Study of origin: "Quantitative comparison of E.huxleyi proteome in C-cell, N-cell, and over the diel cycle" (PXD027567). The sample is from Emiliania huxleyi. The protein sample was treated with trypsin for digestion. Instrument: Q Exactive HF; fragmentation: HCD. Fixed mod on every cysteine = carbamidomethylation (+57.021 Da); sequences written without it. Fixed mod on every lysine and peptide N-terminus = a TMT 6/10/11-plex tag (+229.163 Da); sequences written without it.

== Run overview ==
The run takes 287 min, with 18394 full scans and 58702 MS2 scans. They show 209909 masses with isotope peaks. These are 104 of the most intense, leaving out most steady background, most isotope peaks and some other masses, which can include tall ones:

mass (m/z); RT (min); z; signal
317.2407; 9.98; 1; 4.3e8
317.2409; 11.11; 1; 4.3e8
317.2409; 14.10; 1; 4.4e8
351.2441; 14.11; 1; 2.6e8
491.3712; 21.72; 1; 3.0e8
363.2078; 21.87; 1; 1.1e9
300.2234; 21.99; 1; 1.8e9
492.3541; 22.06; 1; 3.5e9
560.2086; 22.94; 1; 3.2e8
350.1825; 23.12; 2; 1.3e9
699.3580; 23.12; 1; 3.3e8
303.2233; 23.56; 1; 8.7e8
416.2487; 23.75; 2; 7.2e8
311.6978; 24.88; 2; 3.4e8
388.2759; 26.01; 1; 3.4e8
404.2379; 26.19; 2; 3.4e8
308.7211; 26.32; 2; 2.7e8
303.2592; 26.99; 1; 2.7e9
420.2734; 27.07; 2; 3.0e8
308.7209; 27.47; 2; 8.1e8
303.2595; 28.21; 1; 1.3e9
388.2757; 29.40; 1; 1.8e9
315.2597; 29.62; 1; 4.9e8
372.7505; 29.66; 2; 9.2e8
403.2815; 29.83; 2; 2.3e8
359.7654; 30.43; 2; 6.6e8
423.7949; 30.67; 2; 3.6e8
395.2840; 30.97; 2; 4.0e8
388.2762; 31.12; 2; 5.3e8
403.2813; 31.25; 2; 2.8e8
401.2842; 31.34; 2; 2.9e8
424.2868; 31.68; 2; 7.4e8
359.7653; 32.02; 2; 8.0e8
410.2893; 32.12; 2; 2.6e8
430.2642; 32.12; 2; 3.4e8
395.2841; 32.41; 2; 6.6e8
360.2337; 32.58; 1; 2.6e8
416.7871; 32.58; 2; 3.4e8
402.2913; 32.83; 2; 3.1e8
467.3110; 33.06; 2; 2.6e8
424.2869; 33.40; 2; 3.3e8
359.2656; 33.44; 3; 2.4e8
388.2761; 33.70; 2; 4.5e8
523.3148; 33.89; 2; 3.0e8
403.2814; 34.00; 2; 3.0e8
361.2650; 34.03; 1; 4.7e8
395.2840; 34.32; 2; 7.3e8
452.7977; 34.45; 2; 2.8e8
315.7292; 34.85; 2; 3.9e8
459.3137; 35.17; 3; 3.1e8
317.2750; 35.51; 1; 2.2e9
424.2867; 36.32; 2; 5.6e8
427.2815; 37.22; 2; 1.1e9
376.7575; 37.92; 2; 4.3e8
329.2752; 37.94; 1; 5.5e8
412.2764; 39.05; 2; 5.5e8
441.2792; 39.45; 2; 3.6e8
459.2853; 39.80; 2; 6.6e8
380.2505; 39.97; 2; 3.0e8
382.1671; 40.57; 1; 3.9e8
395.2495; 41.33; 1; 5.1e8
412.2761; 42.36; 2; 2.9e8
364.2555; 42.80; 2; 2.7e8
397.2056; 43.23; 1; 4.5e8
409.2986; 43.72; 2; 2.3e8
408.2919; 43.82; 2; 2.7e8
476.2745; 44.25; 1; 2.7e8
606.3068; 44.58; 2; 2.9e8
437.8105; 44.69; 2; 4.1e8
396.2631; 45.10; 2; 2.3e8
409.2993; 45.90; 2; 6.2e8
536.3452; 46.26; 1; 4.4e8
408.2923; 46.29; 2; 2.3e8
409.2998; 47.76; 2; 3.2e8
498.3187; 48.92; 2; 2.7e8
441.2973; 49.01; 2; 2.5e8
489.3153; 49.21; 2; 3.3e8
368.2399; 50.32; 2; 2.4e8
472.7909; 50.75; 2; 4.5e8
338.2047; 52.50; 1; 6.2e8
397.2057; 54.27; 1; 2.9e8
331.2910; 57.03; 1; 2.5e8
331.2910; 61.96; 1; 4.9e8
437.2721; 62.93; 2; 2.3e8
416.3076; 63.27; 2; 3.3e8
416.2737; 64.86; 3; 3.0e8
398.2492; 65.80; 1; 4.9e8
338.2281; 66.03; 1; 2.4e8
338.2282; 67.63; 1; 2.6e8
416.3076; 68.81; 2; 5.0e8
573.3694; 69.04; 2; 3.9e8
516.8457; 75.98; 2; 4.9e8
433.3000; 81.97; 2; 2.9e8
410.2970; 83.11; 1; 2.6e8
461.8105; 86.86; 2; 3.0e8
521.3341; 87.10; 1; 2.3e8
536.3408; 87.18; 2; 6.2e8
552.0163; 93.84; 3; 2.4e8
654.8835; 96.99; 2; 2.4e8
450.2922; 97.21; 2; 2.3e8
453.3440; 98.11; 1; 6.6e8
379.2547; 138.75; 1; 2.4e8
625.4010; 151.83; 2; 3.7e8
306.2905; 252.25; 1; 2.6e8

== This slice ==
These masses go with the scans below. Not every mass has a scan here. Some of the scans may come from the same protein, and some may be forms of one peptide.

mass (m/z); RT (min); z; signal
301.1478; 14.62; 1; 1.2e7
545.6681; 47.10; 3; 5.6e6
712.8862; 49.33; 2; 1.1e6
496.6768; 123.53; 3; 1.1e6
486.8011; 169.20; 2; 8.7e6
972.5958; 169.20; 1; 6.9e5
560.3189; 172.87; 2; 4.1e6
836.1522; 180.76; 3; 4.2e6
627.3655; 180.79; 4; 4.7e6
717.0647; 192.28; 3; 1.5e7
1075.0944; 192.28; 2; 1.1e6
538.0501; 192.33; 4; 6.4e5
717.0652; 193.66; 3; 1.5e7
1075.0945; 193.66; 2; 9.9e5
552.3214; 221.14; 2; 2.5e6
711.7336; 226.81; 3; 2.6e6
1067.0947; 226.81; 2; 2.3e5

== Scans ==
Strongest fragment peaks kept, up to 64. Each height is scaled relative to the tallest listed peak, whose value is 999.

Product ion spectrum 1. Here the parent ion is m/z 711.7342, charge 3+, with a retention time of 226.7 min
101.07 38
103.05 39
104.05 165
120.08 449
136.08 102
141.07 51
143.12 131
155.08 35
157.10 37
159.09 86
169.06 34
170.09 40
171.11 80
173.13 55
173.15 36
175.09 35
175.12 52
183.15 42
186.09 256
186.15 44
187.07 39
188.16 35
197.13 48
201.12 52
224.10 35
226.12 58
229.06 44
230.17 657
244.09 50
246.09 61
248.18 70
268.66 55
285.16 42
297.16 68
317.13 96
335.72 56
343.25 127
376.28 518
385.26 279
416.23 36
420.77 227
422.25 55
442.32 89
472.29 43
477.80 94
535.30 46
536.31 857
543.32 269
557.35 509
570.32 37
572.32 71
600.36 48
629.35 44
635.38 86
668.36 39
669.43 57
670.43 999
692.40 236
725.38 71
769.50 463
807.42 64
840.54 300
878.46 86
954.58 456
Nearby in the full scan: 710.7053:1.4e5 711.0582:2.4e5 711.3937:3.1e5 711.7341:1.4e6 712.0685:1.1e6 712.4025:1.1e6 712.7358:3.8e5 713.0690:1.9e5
Assignment: LVDLVANMAVADGVCK (99%)
Source protein: Glyceraldehyde 3-phosphate dehydrogenase NAD(P) binding domain-containing protein (EMIHUDRAFT_421124, R1F431)
Marked peaks:
376.28,y1
536.31,y2
268.66,y2^2
635.38,y3
692.40,y4
807.42,y5
878.46,y6
343.25,b1
442.32,b2
557.35,b3
670.43,b4
769.50,b5
840.54,b6
954.58,b7
143.12,int VA-CO
157.10,int GV
171.11,int VA
186.09,int AN
187.07,int AD
244.09,int ADG
246.09,int NM
285.16,int VAN
317.13,int ANM
104.05,M immonium
230.17,cleaved tag

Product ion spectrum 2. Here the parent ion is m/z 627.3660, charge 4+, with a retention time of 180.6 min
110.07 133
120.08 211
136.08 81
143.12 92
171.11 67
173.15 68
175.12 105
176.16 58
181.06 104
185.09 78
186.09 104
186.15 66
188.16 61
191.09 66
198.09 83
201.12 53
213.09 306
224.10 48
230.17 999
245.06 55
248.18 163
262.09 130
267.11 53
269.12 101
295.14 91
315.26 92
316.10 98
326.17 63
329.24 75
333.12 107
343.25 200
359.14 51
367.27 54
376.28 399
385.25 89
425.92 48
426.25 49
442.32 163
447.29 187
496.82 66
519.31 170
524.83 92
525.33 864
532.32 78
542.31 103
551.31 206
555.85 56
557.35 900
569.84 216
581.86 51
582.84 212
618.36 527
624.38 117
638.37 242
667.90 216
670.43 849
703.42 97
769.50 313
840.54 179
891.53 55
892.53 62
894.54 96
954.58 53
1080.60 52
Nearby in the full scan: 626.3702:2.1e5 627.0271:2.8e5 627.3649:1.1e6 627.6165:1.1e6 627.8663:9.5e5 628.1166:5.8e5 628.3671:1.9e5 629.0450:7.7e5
Against scan 1, this peptide measures about 373.25 Da heavier. The peaks in common include that scan's b1, b2, b3, b4, b5, b6, b7 and y1.
Assignment: LVDLVANM[Oxidation]AVADGVCKK (99%)
Source protein: Glyceraldehyde 3-phosphate dehydrogenase NAD(P) binding domain-containing protein (EMIHUDRAFT_421124, R1F431)
Marked peaks:
376.28,y1
367.27,y2^2
447.29,y3^2
496.82,y4^2
525.33,y5^2
582.84,y6^2
618.36,y7^2
667.90,y8^2
703.42,y9^2
343.25,b1
442.32,b2
557.35,b3
670.43,b4
769.50,b5
840.54,b6
954.58,b7
315.26,a1
143.12,int VA-CO
171.11,int VA
186.09,int AN
262.09,int NM[Oxidation]
333.12,int ANM[Oxidation]
230.17,cleaved tag

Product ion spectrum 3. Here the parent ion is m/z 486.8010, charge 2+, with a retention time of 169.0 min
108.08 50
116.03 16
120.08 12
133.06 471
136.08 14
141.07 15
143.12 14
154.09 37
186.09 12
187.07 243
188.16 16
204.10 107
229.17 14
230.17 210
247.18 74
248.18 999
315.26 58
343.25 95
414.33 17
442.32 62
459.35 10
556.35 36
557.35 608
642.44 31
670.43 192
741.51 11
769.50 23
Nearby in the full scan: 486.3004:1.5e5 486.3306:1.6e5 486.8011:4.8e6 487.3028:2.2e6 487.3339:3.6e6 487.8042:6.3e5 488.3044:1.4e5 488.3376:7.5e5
Compared with scan 1, this peptide measures about 1160.59 Da lighter. Shared peaks include scan 1's b1, b2, b3, b4 and b5.
Assignment: LVDLVAN (99%)
Source protein: Glyceraldehyde 3-phosphate dehydrogenase NAD(P) binding domain-containing protein (EMIHUDRAFT_421124, R1F431)
Marked peaks:
133.06,y1
204.10,y2
343.25,b1
442.32,b2
557.35,b3
670.43,b4
769.50,b5
116.03,y1-NH3
186.09,y2-H2O
187.07,y2-NH3
315.26,a1
414.33,a2
642.44,a4
741.51,a5
230.17,cleaved tag

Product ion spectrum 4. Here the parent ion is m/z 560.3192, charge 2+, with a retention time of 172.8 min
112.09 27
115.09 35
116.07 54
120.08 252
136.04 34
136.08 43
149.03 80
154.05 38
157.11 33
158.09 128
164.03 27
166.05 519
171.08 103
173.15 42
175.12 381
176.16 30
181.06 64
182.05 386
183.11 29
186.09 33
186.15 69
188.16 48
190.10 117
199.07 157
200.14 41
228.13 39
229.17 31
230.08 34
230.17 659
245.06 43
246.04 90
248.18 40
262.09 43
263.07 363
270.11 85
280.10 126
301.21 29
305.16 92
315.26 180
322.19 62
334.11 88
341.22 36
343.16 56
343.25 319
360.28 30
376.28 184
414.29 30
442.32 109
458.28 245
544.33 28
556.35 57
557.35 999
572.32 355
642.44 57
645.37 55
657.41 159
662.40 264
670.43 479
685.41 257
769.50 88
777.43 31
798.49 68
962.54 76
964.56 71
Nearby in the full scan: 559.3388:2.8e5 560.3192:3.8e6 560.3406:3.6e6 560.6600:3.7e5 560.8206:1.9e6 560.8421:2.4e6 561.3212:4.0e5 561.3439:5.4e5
Against scan 2, the neutral mass is about 1386.81 Da lighter. The peaks in common include that scan's b1, b2, b3, b4 and b5.
Assignment: LVDLVANM[Oxidation] (99%)
Source protein: Glyceraldehyde 3-phosphate dehydrogenase NAD(P) binding domain-containing protein (EMIHUDRAFT_421124, R1F431)
Marked peaks:
166.05,y1
280.10,y2
343.25,b1
442.32,b2
557.35,b3
670.43,b4
769.50,b5
262.09,y2-H2O
263.07,y2-NH3
334.11,y3-NH3
315.26,a1
642.44,a4
230.17,cleaved tag

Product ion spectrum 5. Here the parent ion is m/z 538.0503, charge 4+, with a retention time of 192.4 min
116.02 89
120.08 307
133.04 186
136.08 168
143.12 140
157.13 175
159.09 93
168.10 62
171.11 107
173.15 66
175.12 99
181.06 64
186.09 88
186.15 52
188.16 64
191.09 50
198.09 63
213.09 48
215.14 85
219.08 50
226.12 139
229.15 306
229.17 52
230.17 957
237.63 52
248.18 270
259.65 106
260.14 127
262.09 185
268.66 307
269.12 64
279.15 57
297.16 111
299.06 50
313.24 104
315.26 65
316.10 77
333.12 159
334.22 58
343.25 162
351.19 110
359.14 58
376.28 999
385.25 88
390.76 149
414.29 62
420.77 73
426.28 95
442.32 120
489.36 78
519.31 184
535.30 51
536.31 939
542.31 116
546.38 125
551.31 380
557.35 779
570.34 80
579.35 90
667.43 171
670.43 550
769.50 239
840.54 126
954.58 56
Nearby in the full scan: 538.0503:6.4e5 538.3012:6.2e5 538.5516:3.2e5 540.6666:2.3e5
Relative to scan 1, this peptide measures about 15.99 Da heavier. Shared peaks include that scan's b3, b4, b5, b6, b7, y1, y2 and y2^2.
Assignment: LVDLVANM[Oxidation]AVADGVCK (99%)
Source protein: Glyceraldehyde 3-phosphate dehydrogenase NAD(P) binding domain-containing protein (EMIHUDRAFT_421124, R1F431)
Marked peaks:
376.28,y1
536.31,y2
268.66,y2^2
343.25,b1
442.32,b2
557.35,b3
670.43,b4
769.50,b5
840.54,b6
954.58,b7
260.14,y2-NH3^2
315.26,a1
333.12,int ANM[Oxidation]
133.04,C(cam) immonium
230.17,cleaved tag

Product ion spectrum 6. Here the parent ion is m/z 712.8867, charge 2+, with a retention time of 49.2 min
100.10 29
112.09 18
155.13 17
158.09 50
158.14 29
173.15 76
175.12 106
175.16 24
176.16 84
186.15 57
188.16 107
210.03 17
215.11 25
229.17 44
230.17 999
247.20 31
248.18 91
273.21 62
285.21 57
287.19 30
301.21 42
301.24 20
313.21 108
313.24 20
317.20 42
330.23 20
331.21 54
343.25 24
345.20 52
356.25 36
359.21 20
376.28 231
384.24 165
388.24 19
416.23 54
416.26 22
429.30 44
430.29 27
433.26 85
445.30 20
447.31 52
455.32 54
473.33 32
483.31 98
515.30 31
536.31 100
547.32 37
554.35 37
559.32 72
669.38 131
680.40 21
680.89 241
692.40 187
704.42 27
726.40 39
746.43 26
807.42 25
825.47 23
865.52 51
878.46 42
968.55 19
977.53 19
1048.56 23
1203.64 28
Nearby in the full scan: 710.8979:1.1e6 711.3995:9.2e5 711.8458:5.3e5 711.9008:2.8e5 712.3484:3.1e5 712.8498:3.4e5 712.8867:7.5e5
Compared with scan 1, the neutral mass is about 708.42 Da lighter. Shared peaks include scan 1's y1, y2, y4, y5 and y6.
Assignment: M[Oxidation]AVADGVCK (90%)
Source protein: Glyceraldehyde 3-phosphate dehydrogenase NAD(P) binding domain-containing protein (EMIHUDRAFT_421124, R1F431)
Marked peaks:
376.28,y1
536.31,y2
692.40,y4
807.42,y5
878.46,y6
977.53,y7
1048.56,y8
384.24,b2-CH4SO
483.31,b3-CH4SO
554.35,b4-CH4SO
669.38,b5-CH4SO
726.40,b6-CH4SO
825.47,b7-CH4SO
680.89,parent-CH4SO^2
230.17,cleaved tag

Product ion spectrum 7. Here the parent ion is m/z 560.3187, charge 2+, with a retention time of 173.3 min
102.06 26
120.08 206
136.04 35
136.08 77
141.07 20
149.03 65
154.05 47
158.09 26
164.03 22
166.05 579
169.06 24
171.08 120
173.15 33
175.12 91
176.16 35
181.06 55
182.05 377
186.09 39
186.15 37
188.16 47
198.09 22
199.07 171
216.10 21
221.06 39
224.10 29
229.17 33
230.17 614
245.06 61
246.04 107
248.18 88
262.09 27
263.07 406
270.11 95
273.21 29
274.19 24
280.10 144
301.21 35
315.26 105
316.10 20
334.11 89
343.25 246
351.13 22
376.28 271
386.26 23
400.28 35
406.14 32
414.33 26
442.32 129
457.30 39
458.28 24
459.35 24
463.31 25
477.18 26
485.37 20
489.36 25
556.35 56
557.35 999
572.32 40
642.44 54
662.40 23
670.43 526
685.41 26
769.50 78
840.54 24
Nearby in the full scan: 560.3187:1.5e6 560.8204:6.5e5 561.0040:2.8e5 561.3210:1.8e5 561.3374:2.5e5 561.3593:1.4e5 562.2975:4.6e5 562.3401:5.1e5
The same precursor as scan 4. Recurring here: scan 4's b1, b2, b3, b4, b5, y1 and y2.
Assignment: LVDLVANM[Oxidation] (99%)
Source protein: Glyceraldehyde 3-phosphate dehydrogenase NAD(P) binding domain-containing protein (EMIHUDRAFT_421124, R1F431)
Marked peaks:
166.05,y1
280.10,y2
351.13,y3
343.25,b1
442.32,b2
557.35,b3
670.43,b4
769.50,b5
840.54,b6
102.06,y1-CH4SO
216.10,y2-CH4SO
262.09,y2-H2O
263.07,y2-NH3
334.11,y3-NH3
315.26,a1
414.33,a2
642.44,a4
158.09,int AN-CO
186.09,int AN
230.17,cleaved tag

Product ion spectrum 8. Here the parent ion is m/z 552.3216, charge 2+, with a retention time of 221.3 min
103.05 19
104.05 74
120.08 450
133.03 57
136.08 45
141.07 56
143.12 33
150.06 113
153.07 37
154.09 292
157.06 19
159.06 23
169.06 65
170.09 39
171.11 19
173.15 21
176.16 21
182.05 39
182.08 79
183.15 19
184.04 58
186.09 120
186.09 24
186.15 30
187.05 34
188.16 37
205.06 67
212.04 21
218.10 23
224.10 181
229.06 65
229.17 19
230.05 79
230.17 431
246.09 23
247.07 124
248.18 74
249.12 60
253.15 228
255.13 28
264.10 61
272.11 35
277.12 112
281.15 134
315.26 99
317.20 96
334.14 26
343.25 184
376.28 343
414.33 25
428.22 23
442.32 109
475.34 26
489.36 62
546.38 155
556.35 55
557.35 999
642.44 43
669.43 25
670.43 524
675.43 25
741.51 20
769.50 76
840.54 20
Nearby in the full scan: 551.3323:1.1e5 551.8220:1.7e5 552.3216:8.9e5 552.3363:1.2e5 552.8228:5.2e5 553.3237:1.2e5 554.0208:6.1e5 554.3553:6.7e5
Compared with scan 7, the neutral mass is about 15.99 Da lighter. The peaks in common include that scan's b1, b2, b3, b4, b5 and b6. Shifted by that mass: that scan's y1 to 150.06, y2 to 264.10.
Assignment: LVDLVANM (99%)
Source protein: Glyceraldehyde 3-phosphate dehydrogenase NAD(P) binding domain-containing protein (EMIHUDRAFT_421124, R1F431)
Marked peaks:
150.06,y1
264.10,y2
343.25,b1
442.32,b2
557.35,b3
670.43,b4
769.50,b5
840.54,b6
246.09,y2-H2O
247.07,y2-NH3
315.26,a1
414.33,a2
642.44,a4
741.51,a5
104.05,M immonium
230.17,cleaved tag

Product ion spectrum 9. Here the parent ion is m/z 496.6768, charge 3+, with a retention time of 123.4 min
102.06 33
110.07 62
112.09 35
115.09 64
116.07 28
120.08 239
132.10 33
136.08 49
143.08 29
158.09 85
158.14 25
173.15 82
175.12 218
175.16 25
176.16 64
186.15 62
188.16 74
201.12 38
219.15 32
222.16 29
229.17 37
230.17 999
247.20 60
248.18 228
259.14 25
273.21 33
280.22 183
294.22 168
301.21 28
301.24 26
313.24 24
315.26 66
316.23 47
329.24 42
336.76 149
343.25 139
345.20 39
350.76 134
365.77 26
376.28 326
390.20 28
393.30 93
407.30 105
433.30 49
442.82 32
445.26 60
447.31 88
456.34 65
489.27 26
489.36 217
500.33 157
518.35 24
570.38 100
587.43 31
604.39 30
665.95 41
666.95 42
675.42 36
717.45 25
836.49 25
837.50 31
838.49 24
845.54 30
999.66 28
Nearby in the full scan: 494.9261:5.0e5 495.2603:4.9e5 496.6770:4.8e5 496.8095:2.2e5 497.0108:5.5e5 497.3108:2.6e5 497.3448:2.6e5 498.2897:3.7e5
Assignment: KLLADIK (99%)
Source protein: Vacuolar protein sorting protein 2A (VPS2A, R1EZ35)
Marked peaks:
376.28,y1
489.36,y2
604.39,y3
675.42,y4
587.43,b1
294.22,b1^2
350.76,b2^2
407.30,b3^2
442.82,b4^2
999.66,b5
500.33,b5^2
230.17,cleaved tag

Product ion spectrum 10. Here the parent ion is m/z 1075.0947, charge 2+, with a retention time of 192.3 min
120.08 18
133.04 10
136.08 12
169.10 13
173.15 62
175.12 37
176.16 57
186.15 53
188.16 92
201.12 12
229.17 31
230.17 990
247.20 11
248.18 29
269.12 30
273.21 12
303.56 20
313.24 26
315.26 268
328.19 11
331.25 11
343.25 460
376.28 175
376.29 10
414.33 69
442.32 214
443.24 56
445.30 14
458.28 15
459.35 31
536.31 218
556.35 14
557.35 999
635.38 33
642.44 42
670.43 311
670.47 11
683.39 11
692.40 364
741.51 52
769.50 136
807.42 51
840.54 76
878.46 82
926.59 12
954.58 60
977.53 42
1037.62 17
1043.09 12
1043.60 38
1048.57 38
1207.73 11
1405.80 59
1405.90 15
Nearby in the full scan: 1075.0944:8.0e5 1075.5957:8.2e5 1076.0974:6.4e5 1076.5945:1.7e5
Same neutral mass as scan 5, in a different charge state and at about the same time. The peaks in common include that scan's b2, b3, b4, b5, b6, b7, y1 and y2.
Assignment: LVDLVANM[Oxidation]AVADGVCK (99%)
Source protein: Glyceraldehyde 3-phosphate dehydrogenase NAD(P) binding domain-containing protein (EMIHUDRAFT_421124, R1F431)
Marked peaks:
376.28,y1
536.31,y2
635.38,y3
692.40,y4
807.42,y5
878.46,y6
977.53,y7
1048.57,y8
343.25,b1
442.32,b2
557.35,b3
670.43,b4
769.50,b5
840.54,b6
954.58,b7
1037.62,b8-CH4SO
1207.73,b10-CH4SO
315.26,a1
414.33,a2
642.44,a4
741.51,a5
926.59,a7
1043.09,parent-CH4SO^2
328.19,int VDL
133.04,C(cam) immonium
230.17,cleaved tag

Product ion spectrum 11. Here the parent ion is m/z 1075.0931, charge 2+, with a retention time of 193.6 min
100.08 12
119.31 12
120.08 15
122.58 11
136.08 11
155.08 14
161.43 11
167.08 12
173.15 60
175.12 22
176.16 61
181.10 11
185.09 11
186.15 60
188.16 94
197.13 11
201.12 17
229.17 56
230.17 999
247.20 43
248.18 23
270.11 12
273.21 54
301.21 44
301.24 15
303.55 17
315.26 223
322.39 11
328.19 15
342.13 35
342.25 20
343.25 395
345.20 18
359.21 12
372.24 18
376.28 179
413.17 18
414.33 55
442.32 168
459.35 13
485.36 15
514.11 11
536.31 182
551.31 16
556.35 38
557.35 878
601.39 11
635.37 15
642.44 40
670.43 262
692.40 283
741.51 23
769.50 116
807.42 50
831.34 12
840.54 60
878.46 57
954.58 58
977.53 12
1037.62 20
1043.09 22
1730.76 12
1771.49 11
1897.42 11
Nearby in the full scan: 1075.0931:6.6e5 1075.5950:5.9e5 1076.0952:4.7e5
Same neutral mass as scan 5, at another charge. Shared peaks include scan 5's b2, b3, b4, b5, b6, b7, y1 and y2.
Assignment: LVDLVANM[Oxidation]AVADGVCK (99%)
Source protein: Glyceraldehyde 3-phosphate dehydrogenase NAD(P) binding domain-containing protein (EMIHUDRAFT_421124, R1F431)
Marked peaks:
376.28,y1
536.31,y2
635.37,y3
692.40,y4
807.42,y5
878.46,y6
977.53,y7
343.25,b1
442.32,b2
557.35,b3
670.43,b4
769.50,b5
840.54,b6
954.58,b7
1037.62,b8-CH4SO
315.26,a1
414.33,a2
642.44,a4
741.51,a5
1043.09,parent-CH4SO^2
328.19,int VDL
230.17,cleaved tag

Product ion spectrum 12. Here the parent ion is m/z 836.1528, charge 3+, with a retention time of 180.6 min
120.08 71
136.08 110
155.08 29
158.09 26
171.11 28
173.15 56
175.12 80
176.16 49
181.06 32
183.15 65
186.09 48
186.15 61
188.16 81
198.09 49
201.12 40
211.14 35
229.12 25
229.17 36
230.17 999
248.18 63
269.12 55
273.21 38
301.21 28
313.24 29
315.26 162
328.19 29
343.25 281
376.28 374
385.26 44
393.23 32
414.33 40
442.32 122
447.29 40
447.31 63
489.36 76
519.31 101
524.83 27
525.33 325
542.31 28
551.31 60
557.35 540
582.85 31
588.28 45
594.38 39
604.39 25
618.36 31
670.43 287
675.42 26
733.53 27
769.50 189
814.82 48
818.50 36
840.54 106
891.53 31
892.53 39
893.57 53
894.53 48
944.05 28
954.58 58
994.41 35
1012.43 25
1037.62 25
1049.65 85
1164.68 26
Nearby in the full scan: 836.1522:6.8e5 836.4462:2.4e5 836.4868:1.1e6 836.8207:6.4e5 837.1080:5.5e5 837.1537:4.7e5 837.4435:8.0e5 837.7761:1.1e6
The same neutral mass as scan 2, at another charge and at about the same time. The peaks in common include scan 2's b5, b6, b7, y1, y3^2, y5^2, y6^2 and y7^2.
Assignment: LVDLVANM[Oxidation]AVADGVCKK (99%)
Source protein: Glyceraldehyde 3-phosphate dehydrogenase NAD(P) binding domain-containing protein (EMIHUDRAFT_421124, R1F431)
Marked peaks:
376.28,y1
733.53,y2
893.57,y3
447.29,y3^2
1049.65,y5
525.33,y5^2
1164.68,y6
582.85,y6^2
618.36,y7^2
343.25,b1
442.32,b2
557.35,b3
670.43,b4
769.50,b5
840.54,b6
954.58,b7
1037.62,b8-CH4SO
315.26,a1
414.33,a2
814.82,parent-CH4SO^3
158.09,int AN-CO
171.11,int VA
186.09,int AN
201.12,int DL-CO
229.12,int DL
328.19,int VDL
230.17,cleaved tag

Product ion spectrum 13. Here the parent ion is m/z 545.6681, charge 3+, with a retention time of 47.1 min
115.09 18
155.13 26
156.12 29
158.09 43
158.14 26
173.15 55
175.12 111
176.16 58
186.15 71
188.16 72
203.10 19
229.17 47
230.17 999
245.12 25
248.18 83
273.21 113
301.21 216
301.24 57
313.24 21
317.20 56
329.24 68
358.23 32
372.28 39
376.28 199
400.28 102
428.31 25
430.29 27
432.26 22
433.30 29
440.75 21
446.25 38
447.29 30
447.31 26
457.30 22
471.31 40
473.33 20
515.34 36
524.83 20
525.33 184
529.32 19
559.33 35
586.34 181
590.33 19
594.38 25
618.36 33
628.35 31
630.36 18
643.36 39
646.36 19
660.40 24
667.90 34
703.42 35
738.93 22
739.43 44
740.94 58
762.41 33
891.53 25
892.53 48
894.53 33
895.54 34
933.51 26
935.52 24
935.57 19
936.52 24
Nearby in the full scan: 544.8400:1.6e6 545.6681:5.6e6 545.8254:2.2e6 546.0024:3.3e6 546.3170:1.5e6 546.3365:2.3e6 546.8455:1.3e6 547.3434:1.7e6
Relative to scan 2, the neutral mass is about 871.45 Da lighter. The peaks in common include scan 2's y1, y3^2, y5^2, y7^2 and y8^2.
Assignment: AVADGVCKK (99%)
Source protein: Glyceraldehyde 3-phosphate dehydrogenase NAD(P) binding domain-containing protein (EMIHUDRAFT_421124, R1F431)
Marked peaks:
376.28,y1
447.29,y3^2
525.33,y5^2
618.36,y7^2
667.90,y8^2
301.21,b1
400.28,b2
471.31,b3
586.34,b4
643.36,b5
630.36,b8^2
273.21,a1
372.28,a2
230.17,cleaved tag

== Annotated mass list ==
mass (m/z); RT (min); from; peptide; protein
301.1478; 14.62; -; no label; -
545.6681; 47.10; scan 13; AVADGVCKK; Glyceraldehyde 3-phosphate dehydrogenase NAD(P) binding domain-containing protein (R1F431)
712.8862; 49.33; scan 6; M[Oxidation]AVADGVCK; Glyceraldehyde 3-phosphate dehydrogenase NAD(P) binding domain-containing protein (R1F431)
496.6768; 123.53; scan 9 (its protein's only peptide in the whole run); KLLADIK; VPS2A (rests on one peptide)
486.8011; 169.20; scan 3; LVDLVAN; Glyceraldehyde 3-phosphate dehydrogenase NAD(P) binding domain-containing protein (R1F431)
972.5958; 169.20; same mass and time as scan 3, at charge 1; LVDLVAN; Glyceraldehyde 3-phosphate dehydrogenase NAD(P) binding domain-containing protein (R1F431)
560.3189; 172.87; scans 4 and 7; LVDLVANM[Oxidation]; Glyceraldehyde 3-phosphate dehydrogenase NAD(P) binding domain-containing protein (R1F431)
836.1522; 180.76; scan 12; LVDLVANM[Oxidation]AVADGVCKK; Glyceraldehyde 3-phosphate dehydrogenase NAD(P) binding domain-containing protein (R1F431)
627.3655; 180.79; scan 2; LVDLVANM[Oxidation]AVADGVCKK; Glyceraldehyde 3-phosphate dehydrogenase NAD(P) binding domain-containing protein (R1F431)
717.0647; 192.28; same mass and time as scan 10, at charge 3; LVDLVANM[Oxidation]AVADGVCK; Glyceraldehyde 3-phosphate dehydrogenase NAD(P) binding domain-containing protein (R1F431)
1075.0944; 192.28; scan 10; LVDLVANM[Oxidation]AVADGVCK; Glyceraldehyde 3-phosphate dehydrogenase NAD(P) binding domain-containing protein (R1F431)
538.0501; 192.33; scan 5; LVDLVANM[Oxidation]AVADGVCK; Glyceraldehyde 3-phosphate dehydrogenase NAD(P) binding domain-containing protein (R1F431)
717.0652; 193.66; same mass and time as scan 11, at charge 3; LVDLVANM[Oxidation]AVADGVCK; Glyceraldehyde 3-phosphate dehydrogenase NAD(P) binding domain-containing protein (R1F431)
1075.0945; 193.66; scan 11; LVDLVANM[Oxidation]AVADGVCK; Glyceraldehyde 3-phosphate dehydrogenase NAD(P) binding domain-containing protein (R1F431)
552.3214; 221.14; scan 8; LVDLVANM; Glyceraldehyde 3-phosphate dehydrogenase NAD(P) binding domain-containing protein (R1F431)
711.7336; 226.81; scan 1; LVDLVANMAVADGVCK; Glyceraldehyde 3-phosphate dehydrogenase NAD(P) binding domain-containing protein (R1F431)
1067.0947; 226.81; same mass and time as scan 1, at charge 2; LVDLVANMAVADGVCK; Glyceraldehyde 3-phosphate dehydrogenase NAD(P) binding domain-containing protein (R1F431)

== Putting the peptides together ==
- Scans 1, 2, 3, 4, 5, 6, 7, 8, 10, 11, 12 and 13: 6 peptides of Glyceraldehyde 3-phosphate dehydrogenase NAD(P) binding domain-containing protein (EMIHUDRAFT_421124, R1F431). These scans cover residues 318-334 of its 339 residues.